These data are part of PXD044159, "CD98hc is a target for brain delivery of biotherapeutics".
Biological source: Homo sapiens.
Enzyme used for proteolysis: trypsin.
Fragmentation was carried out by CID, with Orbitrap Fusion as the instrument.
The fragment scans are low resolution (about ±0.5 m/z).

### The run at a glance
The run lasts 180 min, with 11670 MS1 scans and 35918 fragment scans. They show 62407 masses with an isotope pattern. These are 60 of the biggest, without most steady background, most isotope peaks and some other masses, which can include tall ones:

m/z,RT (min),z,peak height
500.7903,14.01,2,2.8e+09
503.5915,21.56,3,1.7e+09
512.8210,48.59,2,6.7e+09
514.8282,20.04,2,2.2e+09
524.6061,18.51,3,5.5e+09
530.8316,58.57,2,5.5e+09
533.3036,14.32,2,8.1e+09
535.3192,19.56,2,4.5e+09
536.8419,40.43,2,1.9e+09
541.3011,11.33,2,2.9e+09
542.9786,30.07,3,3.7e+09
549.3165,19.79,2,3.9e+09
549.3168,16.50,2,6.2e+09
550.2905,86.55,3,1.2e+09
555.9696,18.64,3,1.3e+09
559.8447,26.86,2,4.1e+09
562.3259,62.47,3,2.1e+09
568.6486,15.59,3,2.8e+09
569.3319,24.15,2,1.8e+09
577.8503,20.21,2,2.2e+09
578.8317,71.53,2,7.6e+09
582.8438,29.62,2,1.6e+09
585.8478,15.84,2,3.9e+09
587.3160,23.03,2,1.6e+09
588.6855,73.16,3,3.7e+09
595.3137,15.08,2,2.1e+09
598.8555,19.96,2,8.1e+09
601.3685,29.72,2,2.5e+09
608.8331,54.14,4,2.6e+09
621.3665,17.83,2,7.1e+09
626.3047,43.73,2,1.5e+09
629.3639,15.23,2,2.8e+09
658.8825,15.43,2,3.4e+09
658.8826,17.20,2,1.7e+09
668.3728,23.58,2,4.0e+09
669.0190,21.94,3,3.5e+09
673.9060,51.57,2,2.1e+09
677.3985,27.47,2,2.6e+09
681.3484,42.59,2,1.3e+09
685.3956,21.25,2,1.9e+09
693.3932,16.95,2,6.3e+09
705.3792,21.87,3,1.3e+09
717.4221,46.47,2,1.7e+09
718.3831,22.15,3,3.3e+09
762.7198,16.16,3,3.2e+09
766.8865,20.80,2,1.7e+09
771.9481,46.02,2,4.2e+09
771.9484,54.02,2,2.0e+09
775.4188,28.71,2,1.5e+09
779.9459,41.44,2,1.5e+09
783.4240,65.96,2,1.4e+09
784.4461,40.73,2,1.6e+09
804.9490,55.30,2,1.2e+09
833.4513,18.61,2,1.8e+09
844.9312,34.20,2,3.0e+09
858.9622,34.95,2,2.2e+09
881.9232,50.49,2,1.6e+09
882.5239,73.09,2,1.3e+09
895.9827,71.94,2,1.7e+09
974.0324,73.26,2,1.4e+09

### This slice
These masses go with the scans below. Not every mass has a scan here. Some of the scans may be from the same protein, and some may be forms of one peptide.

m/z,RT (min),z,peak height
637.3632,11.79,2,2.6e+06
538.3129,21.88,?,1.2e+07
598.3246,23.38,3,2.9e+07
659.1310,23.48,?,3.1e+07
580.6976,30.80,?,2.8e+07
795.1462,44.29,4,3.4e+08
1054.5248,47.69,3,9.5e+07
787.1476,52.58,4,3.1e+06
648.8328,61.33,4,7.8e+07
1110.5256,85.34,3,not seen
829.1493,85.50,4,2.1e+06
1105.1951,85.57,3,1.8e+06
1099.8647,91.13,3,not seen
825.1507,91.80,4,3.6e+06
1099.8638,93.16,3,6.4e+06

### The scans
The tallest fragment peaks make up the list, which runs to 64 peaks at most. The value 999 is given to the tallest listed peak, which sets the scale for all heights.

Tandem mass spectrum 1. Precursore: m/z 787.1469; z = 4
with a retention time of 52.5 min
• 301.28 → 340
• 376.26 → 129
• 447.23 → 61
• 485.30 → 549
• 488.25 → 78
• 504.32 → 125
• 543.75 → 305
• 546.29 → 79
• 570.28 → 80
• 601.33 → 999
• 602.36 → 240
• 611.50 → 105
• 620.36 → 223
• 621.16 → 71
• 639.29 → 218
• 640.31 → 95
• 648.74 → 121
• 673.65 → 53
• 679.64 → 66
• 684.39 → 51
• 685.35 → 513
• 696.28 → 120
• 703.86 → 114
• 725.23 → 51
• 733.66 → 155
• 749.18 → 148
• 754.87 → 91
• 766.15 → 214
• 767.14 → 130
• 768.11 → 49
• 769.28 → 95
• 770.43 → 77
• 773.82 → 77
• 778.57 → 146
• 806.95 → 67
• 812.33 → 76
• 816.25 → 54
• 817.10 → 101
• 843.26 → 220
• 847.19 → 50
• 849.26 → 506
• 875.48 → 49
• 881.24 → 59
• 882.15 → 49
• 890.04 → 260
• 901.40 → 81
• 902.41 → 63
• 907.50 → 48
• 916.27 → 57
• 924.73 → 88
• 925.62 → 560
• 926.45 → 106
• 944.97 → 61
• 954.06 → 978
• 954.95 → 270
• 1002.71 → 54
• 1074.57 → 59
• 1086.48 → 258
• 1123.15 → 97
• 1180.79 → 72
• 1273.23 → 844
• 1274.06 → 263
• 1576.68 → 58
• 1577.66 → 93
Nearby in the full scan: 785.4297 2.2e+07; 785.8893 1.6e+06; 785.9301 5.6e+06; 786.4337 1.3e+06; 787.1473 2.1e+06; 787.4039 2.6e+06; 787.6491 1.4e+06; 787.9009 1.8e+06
Assigned peaks:
376.26 y(1)
447.23 y(2)
504.32 y(3)
601.33 y(4)
301.28 y(4)(2+)
901.40 y(7)
620.36 y(11)(2+)
648.74 y(12)(2+)
684.39 y(13)(2+)
485.30 b(8)(2+)
570.28 b(10)(2+)
703.86 b(13)(2+)
816.25 b(16)(2+)
925.62 b(18)(2+)
1002.71 b(20)(2+)
1123.15 b(23)(2+)
1180.79 b(24)(2+)
1273.23 b(26)(2+)
769.28 y(6)-NH3
944.97 b(19)-H2O(2+)
890.04 b(17)(2+) or y(18)-H2O(2+)
954.06 b(19)(2+) or y(29)(3+)
602.36 y(4) M+1
Call: (+229.16)-GAPGDRGEP(+15.99)GPP(+15.99)GPAGFAGPP(+15.99)GADGQPGAK(+229.16)
P(correct): 0.30
Other possibilities: none
Protein: Collagen alpha-1(I) chain (COL1A1, P02452), if the peptide is right

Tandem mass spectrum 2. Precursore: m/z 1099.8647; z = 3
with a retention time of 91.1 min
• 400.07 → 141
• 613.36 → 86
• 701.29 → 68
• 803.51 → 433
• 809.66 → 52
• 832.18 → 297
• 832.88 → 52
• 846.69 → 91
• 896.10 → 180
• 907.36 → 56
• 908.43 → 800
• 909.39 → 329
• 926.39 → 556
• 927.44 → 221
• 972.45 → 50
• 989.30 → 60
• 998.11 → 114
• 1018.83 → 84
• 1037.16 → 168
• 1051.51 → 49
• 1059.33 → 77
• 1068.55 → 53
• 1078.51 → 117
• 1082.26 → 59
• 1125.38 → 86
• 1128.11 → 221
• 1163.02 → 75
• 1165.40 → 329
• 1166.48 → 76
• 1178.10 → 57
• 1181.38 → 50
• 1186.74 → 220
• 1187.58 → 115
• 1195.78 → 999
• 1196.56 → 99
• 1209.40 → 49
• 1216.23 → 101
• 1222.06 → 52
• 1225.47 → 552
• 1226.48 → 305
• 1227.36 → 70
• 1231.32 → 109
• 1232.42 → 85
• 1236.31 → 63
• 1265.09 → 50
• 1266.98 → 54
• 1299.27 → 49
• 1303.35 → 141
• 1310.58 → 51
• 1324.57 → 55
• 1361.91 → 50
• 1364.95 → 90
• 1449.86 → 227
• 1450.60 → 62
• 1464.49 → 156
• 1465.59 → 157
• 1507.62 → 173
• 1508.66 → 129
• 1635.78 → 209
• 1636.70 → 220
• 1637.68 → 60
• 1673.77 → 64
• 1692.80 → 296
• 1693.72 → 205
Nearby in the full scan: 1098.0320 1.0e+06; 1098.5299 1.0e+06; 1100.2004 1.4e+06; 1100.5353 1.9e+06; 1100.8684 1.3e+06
Assigned peaks:
701.29 y(7)
926.39 y(10)
1225.47 y(13)
613.36 y(13)(2+)
803.51 y(17)(2+)
832.18 y(18)(2+)
896.10 y(19)(2+)
998.11 y(21)(2+)
1195.78 y(25)(2+)
1231.32 y(26)(2+)
1364.95 y(29)(2+)
1449.86 y(31)(2+)
400.07 b(2)
908.43 b(8)
1078.51 b(10)
1507.62 b(14)
1635.78 b(15)
1692.80 b(16)
846.69 b(16)(2+)
972.45 b(19)(2+)
1037.16 b(20)(2+)
1186.74 b(23)(2+)
1299.27 b(26)(2+)
1222.06 y(26)-H2O(2+)
909.39 b(8) M+1
927.44 y(10) M+1
1226.48 y(13) M+1
1636.70 b(15) M+1
1693.72 b(16) M+1
Call: (+229.16)-GLP(+15.99)GPP(+15.99)GAP(+15.99)GPQGFQGPPGEP(+15.99)GEPGASGPMGPR
P(correct): 0.35
Other possibilities: none
Protein: Collagen alpha-1(I) chain (COL1A1, P02452), if the peptide is right

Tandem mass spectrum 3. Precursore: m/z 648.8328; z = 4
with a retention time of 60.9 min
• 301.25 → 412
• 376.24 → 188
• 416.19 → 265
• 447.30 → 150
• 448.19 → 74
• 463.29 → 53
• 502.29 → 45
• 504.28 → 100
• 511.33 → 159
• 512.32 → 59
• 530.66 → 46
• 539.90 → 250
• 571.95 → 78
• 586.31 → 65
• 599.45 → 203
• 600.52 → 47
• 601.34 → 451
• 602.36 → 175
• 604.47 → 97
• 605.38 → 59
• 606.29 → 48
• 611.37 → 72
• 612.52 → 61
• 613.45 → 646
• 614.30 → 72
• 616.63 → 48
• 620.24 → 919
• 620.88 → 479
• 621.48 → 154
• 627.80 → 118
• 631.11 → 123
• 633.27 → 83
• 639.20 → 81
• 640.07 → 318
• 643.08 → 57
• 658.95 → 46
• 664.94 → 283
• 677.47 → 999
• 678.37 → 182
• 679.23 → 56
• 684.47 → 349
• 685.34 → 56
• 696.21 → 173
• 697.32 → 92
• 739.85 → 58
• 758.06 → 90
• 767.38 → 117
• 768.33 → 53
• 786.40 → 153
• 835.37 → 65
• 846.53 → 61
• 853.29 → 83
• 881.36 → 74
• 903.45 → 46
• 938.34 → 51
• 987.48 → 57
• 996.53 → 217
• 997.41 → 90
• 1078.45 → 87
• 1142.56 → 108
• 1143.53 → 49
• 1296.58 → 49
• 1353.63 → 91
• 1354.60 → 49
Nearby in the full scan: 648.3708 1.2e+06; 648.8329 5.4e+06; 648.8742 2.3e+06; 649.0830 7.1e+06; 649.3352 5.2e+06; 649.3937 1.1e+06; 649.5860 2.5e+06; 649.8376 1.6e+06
Assigned peaks:
376.24 y(1)
447.30 y(2)
504.28 y(3)
601.34 y(4)
301.25 y(4)(2+)
786.40 y(6)
1142.56 y(10)
571.95 y(10)(2+)
620.24 y(11)(2+)
684.47 y(13)(2+)
758.06 y(14)(2+)
416.19 b(2)
586.31 b(4)
853.29 b(7)
1078.45 b(10)
539.90 b(10)(2+)
613.45 b(11)(2+)
1353.63 b(13)
677.47 b(13)(2+)
846.53 b(17)(2+)
996.53 b(20)(2+)
835.37 b(7)-H2O
987.48 b(20)-H2O(2+)
511.33 b(3)-H2O or b(9)(2+)
640.07 b(12)-H2O(2+) or y(12)-H2O(2+)
602.36 y(4) M+1
1143.53 y(10) M+1
1354.60 b(13) M+1
Call: (+229.16)-GEP(+15.99)GPP(+15.99)GPAGFAGPP(+15.99)GADGQPGAK(+229.16)
P(correct): 0.65
Other possibilities: none
Protein: Collagen alpha-1(I) chain (COL1A1, P02452), if the peptide is right

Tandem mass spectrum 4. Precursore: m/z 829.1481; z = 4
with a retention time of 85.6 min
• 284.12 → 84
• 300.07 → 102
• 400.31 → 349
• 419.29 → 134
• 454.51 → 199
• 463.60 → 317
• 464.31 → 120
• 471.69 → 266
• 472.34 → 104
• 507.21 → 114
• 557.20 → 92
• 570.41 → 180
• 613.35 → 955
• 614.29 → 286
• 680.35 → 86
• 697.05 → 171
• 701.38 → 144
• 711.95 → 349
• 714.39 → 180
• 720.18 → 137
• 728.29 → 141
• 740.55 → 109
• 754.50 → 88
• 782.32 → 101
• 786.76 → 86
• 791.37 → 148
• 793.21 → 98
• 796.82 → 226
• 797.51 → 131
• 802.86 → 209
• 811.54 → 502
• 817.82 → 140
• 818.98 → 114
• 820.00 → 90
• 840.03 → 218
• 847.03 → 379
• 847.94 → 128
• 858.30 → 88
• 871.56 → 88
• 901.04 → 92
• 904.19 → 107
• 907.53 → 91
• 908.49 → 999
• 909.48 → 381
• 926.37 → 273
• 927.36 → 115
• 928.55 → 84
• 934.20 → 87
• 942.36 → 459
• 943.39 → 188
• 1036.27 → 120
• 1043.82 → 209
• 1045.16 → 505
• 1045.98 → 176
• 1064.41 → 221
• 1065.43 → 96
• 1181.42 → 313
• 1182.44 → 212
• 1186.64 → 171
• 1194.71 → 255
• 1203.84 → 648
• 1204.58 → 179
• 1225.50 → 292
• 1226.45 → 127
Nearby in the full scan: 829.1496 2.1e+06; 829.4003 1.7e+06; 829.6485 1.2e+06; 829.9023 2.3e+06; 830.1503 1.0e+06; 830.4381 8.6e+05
Assigned peaks:
557.20 y(5)
614.29 y(6)
701.38 y(7)
926.37 y(10)
1225.50 y(13)
613.35 y(13)(2+)
811.54 y(17)(2+)
840.03 y(18)(2+)
904.19 y(19)(2+)
1203.84 y(25)(2+)
400.31 b(2)
570.41 b(4)
908.49 b(8)
847.03 b(16)(2+)
1045.16 b(20)(2+)
1194.71 b(23)(2+) or y(25)-H2O(2+)
909.48 b(8) M+1
927.36 y(10) M+1
1226.45 y(13) M+1
Call: (+229.16)-GLP(+15.99)GPP(+15.99)GAP(+15.99)GPQGFQGPP(+15.99)GEP(+15.99)GEPGASGPMGPR
P(correct): 0.35
Other possibilities: none
Protein: Collagen alpha-1(I) chain (COL1A1, P02452), if the peptide is right

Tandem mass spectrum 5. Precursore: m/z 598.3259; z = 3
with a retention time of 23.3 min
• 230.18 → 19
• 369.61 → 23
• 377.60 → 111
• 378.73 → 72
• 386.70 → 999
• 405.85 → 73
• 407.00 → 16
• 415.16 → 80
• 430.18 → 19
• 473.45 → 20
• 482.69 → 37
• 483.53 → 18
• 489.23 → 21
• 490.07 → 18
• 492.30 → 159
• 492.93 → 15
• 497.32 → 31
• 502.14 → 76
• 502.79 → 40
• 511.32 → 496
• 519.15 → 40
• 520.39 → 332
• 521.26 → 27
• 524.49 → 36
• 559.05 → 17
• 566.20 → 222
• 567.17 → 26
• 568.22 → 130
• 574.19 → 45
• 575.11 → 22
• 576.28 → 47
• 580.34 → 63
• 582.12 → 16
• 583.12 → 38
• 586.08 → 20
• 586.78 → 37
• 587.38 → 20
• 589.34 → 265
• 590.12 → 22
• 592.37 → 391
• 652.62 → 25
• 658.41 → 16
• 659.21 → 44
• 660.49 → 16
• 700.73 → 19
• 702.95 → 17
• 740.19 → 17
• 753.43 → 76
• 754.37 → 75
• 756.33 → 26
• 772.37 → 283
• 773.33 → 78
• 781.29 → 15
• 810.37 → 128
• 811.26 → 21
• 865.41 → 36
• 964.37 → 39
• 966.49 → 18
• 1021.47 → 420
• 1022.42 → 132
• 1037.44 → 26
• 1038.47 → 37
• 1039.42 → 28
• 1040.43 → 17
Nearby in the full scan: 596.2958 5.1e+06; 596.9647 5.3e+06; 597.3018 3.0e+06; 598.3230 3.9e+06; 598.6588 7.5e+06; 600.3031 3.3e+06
Assigned peaks:
489.23 y(2)
772.37 y(5)
386.70 y(5)(2+)
415.16 y(6)(2+)
492.30 y(8)(2+)
520.39 y(9)(2+)
753.43 b(6)
810.37 b(7)
405.85 b(7)(2+)
964.37 b(9)
482.69 b(9)(2+)
1021.47 b(10)
511.32 b(10)(2+)
568.22 b(11)(2+)
592.37 prec-H2O(3+)
773.33 y(5) M+1
811.26 b(7) M+1
1022.42 b(10) M+1
Call: (+229.16)-GPSGPQGPGGP(+15.99)P(+15.99)GP(+15.99)K(+229.16)
P(correct): 0.40
Other possibilities: none
Protein: Collagen alpha-1(I) chain (COL1A1, P02452), if the peptide is right

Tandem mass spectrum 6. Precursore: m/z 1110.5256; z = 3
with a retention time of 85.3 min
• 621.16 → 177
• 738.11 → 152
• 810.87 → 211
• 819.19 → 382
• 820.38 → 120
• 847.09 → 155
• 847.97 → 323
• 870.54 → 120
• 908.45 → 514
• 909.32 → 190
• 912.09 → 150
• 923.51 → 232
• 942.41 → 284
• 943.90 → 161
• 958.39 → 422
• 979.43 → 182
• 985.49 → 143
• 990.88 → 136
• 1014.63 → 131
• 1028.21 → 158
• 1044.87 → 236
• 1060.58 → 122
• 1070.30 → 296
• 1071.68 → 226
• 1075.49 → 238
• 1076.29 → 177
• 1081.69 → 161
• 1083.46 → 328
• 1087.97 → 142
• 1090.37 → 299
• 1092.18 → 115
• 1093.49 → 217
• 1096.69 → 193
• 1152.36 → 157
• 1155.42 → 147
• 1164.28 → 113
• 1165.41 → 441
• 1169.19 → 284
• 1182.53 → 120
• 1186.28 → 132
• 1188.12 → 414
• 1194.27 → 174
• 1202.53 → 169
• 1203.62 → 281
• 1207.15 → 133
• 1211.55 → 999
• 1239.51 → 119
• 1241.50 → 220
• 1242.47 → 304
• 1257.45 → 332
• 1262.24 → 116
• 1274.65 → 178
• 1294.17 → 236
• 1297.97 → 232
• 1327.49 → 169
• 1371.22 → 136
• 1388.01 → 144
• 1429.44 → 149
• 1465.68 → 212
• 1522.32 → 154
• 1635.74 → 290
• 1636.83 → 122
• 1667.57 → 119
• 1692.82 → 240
Assigned peaks:
958.39 y(10)
1241.50 y(13)
819.19 y(17)(2+)
847.97 y(18)(2+)
912.09 y(19)(2+)
985.49 y(20)(2+)
1211.55 y(25)(2+)
1465.68 y(31)(2+)
1522.32 y(32)(2+)
908.45 b(8)
1635.74 b(15)
1692.82 b(16)
847.09 b(16)(2+)
1044.87 b(20)(2+)
1093.49 b(21)(2+)
1060.58 b(10)-H2O
909.32 b(8) M+1
1636.83 b(15) M+1
Call: (+229.16)-GLP(+15.99)GP(+15.99)PGAP(+15.99)GPQGFQGPP(+15.99)GEPGEP(+15.99)GASGPM(+15.99)GPR
P(correct): 0.10
Other possibilities: (+229.16)-GLP(+15.99)GP(+15.99)PGAP(+15.99)GPQGFQGPPGEP(+15.99)GEP(+15.99)GASGPM(+15.99)GPR, probability 0.10; (+229.16)-GLP(+15.99)GPP(+15.99)GAP(+15.99)GPQGFQGP(+15.99)PGEPGEP(+15.99)GASGPM(+15.99)GPR, probability 0.10
Protein: Collagen alpha-1(I) chain (COL1A1, P02452), if the peptide is right

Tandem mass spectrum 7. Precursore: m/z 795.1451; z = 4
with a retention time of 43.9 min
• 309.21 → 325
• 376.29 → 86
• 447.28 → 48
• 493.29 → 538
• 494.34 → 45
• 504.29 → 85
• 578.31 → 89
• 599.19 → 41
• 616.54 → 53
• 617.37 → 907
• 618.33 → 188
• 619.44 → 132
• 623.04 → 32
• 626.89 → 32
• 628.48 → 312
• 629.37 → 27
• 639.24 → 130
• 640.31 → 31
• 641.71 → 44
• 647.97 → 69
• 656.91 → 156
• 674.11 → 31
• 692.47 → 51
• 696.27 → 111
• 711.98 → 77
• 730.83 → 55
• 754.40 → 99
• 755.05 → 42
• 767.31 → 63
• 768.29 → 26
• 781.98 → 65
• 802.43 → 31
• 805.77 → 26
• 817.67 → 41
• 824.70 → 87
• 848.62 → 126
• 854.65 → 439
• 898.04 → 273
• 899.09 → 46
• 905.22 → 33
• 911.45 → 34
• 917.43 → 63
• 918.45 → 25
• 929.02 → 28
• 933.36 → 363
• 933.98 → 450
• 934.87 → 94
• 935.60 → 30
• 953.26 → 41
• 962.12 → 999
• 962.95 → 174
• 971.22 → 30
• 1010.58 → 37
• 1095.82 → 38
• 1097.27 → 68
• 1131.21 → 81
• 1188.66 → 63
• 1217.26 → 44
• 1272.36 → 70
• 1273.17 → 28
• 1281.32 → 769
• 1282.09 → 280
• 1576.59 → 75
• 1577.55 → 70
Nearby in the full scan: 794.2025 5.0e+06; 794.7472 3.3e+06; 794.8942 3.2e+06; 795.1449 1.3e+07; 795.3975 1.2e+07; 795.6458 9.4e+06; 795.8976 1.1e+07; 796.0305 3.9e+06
Assigned peaks:
376.29 y(1)
447.28 y(2)
504.29 y(3)
617.37 y(4)
309.21 y(4)(2+)
802.43 y(6)
917.43 y(7)
628.48 y(11)(2+)
656.91 y(12)(2+)
692.47 y(13)(2+)
1097.27 y(22)(2+)
493.29 b(8)(2+)
578.31 b(10)(2+)
626.89 b(11)(2+)
711.98 b(13)(2+)
824.70 b(16)(2+)
933.36 b(18)(2+)
962.12 b(19)(2+)
1010.58 b(20)(2+)
1095.82 b(22)(2+)
1131.21 b(23)(2+)
1188.66 b(24)(2+)
1217.26 b(25)(2+)
1281.32 b(26)(2+)
898.04 b(17)(2+) or y(18)-H2O(2+)
618.33 y(4) M+1
918.45 y(7) M+1
Call: (+229.16)-GAP(+15.99)GDRGEP(+15.99)GPP(+15.99)GPAGFAGPP(+15.99)GADGQP(+15.99)GAK(+229.16)
P(correct): 0.70
Other possibilities: none
Protein: Collagen alpha-1(I) chain (COL1A1, P02452), if the peptide is right

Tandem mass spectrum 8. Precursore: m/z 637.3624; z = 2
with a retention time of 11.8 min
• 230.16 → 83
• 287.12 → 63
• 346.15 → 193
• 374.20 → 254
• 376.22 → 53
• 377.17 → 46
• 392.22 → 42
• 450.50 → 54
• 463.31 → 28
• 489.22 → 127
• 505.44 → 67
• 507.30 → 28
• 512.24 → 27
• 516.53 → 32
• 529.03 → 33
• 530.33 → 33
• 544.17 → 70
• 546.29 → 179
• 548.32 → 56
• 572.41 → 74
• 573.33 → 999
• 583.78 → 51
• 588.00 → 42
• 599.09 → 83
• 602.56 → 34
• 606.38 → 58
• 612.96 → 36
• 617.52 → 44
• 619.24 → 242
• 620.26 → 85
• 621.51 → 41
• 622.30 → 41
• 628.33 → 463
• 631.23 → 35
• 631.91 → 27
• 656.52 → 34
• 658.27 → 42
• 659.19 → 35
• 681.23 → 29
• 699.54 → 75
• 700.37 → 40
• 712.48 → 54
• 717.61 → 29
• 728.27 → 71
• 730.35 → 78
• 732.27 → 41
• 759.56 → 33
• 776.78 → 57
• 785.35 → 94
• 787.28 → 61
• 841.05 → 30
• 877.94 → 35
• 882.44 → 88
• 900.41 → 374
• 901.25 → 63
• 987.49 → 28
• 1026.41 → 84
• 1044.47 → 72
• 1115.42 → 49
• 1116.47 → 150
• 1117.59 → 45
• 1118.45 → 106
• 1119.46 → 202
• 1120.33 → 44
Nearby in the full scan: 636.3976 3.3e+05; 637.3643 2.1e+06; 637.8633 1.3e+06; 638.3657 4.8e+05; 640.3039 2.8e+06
Assigned peaks:
376.22 y(1)
489.22 y(2)
546.29 y(3)
730.35 y(5)
787.28 y(6)
900.41 y(7)
987.49 y(8)
287.12 b(1)
374.20 b(2)
544.17 b(4)
728.27 b(6)
785.35 b(7)
882.44 y(7)-H2O
346.15 a(2)
628.33 prec-H2O(2+)
901.25 y(7) M+1
Call: (+229.16)-GSP(+15.99)GP(+15.99)AGP(+15.99)K(+229.16)
P(correct): 0.90
Other possibilities: none
Protein: Collagen alpha-1(I) chain (COL1A1, P02452)

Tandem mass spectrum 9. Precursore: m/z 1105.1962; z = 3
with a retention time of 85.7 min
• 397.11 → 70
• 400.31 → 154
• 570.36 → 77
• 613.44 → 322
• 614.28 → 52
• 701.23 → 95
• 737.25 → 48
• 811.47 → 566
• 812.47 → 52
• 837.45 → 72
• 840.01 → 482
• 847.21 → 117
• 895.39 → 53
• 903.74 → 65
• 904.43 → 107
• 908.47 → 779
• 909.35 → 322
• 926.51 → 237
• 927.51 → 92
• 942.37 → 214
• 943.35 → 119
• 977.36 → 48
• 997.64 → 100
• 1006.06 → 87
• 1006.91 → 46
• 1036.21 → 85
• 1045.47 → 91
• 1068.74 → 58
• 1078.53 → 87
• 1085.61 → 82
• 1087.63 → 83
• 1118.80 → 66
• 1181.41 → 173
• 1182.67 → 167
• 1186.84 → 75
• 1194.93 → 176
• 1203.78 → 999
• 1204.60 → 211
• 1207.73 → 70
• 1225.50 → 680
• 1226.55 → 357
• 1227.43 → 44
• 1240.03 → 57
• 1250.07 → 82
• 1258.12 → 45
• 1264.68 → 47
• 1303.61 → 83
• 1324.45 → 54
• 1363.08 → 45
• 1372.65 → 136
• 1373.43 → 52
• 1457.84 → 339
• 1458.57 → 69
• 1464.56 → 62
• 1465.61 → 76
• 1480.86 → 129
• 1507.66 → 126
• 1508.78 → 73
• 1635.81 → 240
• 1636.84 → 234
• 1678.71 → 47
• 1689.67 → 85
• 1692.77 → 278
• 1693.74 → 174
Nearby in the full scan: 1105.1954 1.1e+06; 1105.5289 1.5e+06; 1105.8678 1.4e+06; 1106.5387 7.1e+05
Assigned peaks:
701.23 y(7)
942.37 y(10)
1225.50 y(13)
613.44 y(13)(2+)
811.47 y(17)(2+)
1678.71 y(18)
840.01 y(18)(2+)
903.74 y(19)(2+)
977.36 y(20)(2+)
1006.06 y(21)(2+)
1118.80 y(23)(2+)
1203.78 y(25)(2+)
1372.65 y(29)(2+)
1457.84 y(31)(2+)
400.31 b(2)
570.36 b(4)
837.45 b(7)
908.47 b(8)
1078.53 b(10)
1303.61 b(12)
1507.66 b(14)
1635.81 b(15)
1692.77 b(16)
847.21 b(16)(2+)
1045.47 b(20)(2+)
1036.21 b(20)-H2O(2+)
1194.93 y(25)-NH3(2+) or y(25)-H2O(2+)
909.35 b(8) M+1
943.35 y(10) M+1
1226.55 y(13) M+1
1508.78 b(14) M+1
1636.84 b(15) M+1
1693.74 b(16) M+1
Call: (+229.16)-GLP(+15.99)GPP(+15.99)GAP(+15.99)GPQGFQGPP(+15.99)GEPGEP(+15.99)GASGPMGPR
P(correct): 0.50
Other possibilities: (+229.16)-GLP(+15.99)GPP(+15.99)GAP(+15.99)GPQGFQGP(+15.99)PGEP(+15.99)GEPGASGPMGPR, probability 0.20
Protein: Collagen alpha-1(I) chain (COL1A1, P02452), if the peptide is right

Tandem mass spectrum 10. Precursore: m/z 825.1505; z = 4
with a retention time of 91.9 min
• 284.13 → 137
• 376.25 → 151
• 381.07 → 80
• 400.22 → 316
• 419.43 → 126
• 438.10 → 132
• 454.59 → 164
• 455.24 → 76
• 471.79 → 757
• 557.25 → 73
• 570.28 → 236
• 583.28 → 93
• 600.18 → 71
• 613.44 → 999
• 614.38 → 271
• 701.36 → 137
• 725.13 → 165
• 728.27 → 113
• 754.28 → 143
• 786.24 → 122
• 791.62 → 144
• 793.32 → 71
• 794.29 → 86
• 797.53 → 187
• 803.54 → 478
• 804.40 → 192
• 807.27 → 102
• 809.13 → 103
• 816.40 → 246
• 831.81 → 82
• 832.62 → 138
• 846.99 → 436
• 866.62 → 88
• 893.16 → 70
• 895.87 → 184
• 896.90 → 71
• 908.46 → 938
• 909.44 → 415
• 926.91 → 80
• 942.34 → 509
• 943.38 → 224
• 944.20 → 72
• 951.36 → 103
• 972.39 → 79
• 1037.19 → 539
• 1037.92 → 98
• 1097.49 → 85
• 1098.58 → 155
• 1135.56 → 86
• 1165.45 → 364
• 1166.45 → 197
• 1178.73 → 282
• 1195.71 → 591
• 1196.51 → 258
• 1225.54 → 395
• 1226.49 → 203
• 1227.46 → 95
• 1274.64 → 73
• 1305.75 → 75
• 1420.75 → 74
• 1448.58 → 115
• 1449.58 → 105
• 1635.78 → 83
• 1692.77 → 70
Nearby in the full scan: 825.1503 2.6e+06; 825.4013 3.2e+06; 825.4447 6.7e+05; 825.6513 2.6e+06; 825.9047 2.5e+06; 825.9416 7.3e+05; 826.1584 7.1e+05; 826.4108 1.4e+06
Assigned peaks:
557.25 y(5)
701.36 y(7)
942.34 y(10)
471.79 y(10)(2+)
1225.54 y(13)
613.44 y(13)(2+)
803.54 y(17)(2+)
831.81 y(18)(2+)
1195.71 y(25)(2+)
400.22 b(2)
570.28 b(4)
419.43 b(7)(2+)
908.46 b(8)
455.24 b(8)(2+)
1635.78 b(15)
1692.77 b(16)
846.99 b(16)(2+)
972.39 b(19)(2+)
1037.19 b(20)(2+)
1178.73 b(23)(2+)
794.29 y(17)-H2O(2+)
895.87 y(19)(2+) or b(17)(2+)
909.44 b(8) M+1
943.38 y(10) M+1
1226.49 y(13) M+1
Call: (+229.16)-GLP(+15.99)GPP(+15.99)GAP(+15.99)GPQGFQGPPGEPGEP(+15.99)GASGPMGPR
P(correct): 0.40
Other possibilities: none
Protein: Collagen alpha-1(I) chain (COL1A1, P02452), if the peptide is right

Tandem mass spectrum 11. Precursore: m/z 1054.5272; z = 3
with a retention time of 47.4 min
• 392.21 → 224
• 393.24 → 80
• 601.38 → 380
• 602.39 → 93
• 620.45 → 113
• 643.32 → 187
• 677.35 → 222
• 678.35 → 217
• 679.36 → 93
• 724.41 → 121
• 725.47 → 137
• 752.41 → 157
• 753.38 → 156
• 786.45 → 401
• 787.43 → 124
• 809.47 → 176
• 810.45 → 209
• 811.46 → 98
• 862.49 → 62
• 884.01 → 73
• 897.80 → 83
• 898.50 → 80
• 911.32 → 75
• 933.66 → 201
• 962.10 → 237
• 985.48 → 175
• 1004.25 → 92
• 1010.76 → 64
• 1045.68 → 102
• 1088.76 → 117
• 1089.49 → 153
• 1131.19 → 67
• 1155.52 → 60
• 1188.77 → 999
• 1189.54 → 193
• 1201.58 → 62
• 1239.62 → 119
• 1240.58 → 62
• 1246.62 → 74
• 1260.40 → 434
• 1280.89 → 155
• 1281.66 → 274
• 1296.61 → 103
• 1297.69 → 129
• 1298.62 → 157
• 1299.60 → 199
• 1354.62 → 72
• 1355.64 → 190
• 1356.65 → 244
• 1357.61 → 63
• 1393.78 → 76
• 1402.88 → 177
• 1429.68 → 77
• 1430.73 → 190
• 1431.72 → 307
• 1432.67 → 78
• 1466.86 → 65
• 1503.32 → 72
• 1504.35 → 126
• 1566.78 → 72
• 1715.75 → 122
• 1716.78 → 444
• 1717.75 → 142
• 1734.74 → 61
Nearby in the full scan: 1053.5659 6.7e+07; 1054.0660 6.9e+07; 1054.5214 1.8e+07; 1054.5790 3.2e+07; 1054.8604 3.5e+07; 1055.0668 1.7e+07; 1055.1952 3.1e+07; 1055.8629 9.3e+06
Assigned peaks:
601.38 y(4)
786.45 y(6)
1239.62 y(11)
620.45 y(11)(2+)
1296.61 y(12)
1004.25 y(20)(2+)
1089.49 y(22)(2+)
1260.40 y(25)(2+)
1402.88 y(28)(2+)
643.32 b(5)
985.48 b(8)
1155.52 b(10)
933.66 b(18)(2+)
962.10 b(19)(2+)
1010.76 b(20)(2+)
1131.19 b(23)(2+)
1188.77 b(24)(2+)
1280.89 b(26)(2+)
897.80 b(17)(2+) or y(27)(3+)
602.39 y(4) M+1
787.43 y(6) M+1
1240.58 y(11) M+1
Call: (+229.16)-GAP(+15.99)GDRGEP(+15.99)GPP(+15.99)GPAGFAGPP(+15.99)GADGQPGAK(+229.16)
P(correct): 0.35
Other possibilities: none
Protein: Collagen alpha-1(I) chain (COL1A1, P02452), if the peptide is right

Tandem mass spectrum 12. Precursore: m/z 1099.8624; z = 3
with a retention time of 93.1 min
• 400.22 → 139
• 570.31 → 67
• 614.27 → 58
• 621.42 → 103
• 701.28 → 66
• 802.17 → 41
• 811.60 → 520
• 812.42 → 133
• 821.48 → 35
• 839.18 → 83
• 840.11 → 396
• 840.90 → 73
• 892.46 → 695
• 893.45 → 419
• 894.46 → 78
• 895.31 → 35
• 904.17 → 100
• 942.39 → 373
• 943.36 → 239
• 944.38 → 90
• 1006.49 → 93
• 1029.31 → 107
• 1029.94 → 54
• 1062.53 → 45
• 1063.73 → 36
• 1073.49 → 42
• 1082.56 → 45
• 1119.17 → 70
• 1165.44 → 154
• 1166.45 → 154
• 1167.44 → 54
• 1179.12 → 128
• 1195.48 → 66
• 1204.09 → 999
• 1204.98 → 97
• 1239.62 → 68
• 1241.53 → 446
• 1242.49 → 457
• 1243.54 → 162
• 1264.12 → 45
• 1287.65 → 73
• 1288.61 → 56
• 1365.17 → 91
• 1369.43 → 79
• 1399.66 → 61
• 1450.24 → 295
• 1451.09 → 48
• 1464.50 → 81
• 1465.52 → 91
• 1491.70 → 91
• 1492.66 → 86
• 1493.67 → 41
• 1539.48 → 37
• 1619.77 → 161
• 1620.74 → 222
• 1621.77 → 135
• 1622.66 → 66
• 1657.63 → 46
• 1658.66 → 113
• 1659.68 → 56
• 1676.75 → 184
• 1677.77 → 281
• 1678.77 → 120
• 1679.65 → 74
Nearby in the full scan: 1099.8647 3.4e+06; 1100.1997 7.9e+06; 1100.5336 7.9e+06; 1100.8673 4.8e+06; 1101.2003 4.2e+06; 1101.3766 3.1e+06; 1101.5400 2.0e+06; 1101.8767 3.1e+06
Assigned peaks:
614.27 y(6)
701.28 y(7)
942.39 y(10)
1241.53 y(13)
621.42 y(13)(2+)
811.60 y(17)(2+)
840.11 y(18)(2+)
904.17 y(19)(2+)
400.22 b(2)
570.31 b(4)
821.48 b(7)
892.46 b(8)
1062.53 b(10)
1287.65 b(12)
1491.70 b(14)
1619.77 b(15)
1676.75 b(16)
839.18 b(16)(2+)
1029.31 b(20)(2+)
893.45 b(8) M+1
943.36 y(10) M+1
1288.61 b(12) M+1
1492.66 b(14) M+1
Call: (+229.16)-GLP(+15.99)GPPGAP(+15.99)GPQGFQGPPGEP(+15.99)GEP(+15.99)GASGPMGPR
P(correct): 0.30
Other possibilities: (+229.16)-GLPGPP(+15.99)GAP(+15.99)GPQGFQGPPGEP(+15.99)GEP(+15.99)GASGPMGPR, probability 0.05
Protein: Collagen alpha-1(I) chain (COL1A1, P02452), if the peptide is right

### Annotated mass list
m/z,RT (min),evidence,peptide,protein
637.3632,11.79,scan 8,(+229.16)-GSP(+15.99)GP(+15.99)AGP(+15.99)K(+229.16),COL1A1
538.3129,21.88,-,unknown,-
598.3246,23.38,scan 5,(+229.16)-GPSGPQGPGGP(+15.99)P(+15.99)GP(+15.99)K(+229.16) (only a guess),"COL1A1, if the peptide is right"
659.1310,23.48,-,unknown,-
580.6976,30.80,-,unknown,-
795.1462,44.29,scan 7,(+229.16)-GAP(+15.99)GDRGEP(+15.99)GPP(+15.99)GPAGFAGPP(+15.99)GADGQP(+15.99)GAK(+229.16) (uncertain),"COL1A1, if the peptide is right"
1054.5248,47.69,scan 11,(+229.16)-GAP(+15.99)GDRGEP(+15.99)GPP(+15.99)GPAGFAGPP(+15.99)GADGQPGAK(+229.16) (only a guess),"COL1A1, if the peptide is right"
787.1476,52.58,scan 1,(+229.16)-GAPGDRGEP(+15.99)GPP(+15.99)GPAGFAGPP(+15.99)GADGQPGAK(+229.16) (only a guess),"COL1A1, if the peptide is right"
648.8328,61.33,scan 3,(+229.16)-GEP(+15.99)GPP(+15.99)GPAGFAGPP(+15.99)GADGQPGAK(+229.16) (uncertain),"COL1A1, if the peptide is right"
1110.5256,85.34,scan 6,(+229.16)-GLP(+15.99)GP(+15.99)PGAP(+15.99)GPQGFQGPP(+15.99)GEPGEP(+15.99)GASGPM(+15.99)GPR (only a guess),"COL1A1, if the peptide is right"
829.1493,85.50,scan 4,(+229.16)-GLP(+15.99)GPP(+15.99)GAP(+15.99)GPQGFQGPP(+15.99)GEP(+15.99)GEPGASGPMGPR (only a guess),"COL1A1, if the peptide is right"
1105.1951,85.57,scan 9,(+229.16)-GLP(+15.99)GPP(+15.99)GAP(+15.99)GPQGFQGPP(+15.99)GEPGEP(+15.99)GASGPMGPR (only a guess),"COL1A1, if the peptide is right"
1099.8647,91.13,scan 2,(+229.16)-GLP(+15.99)GPP(+15.99)GAP(+15.99)GPQGFQGPPGEP(+15.99)GEPGASGPMGPR (only a guess),"COL1A1, if the peptide is right"
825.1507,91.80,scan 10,(+229.16)-GLP(+15.99)GPP(+15.99)GAP(+15.99)GPQGFQGPPGEPGEP(+15.99)GASGPMGPR (only a guess),"COL1A1, if the peptide is right"
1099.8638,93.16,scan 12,(+229.16)-GLP(+15.99)GPPGAP(+15.99)GPQGFQGPPGEP(+15.99)GEP(+15.99)GASGPMGPR (only a guess),"COL1A1, if the peptide is right"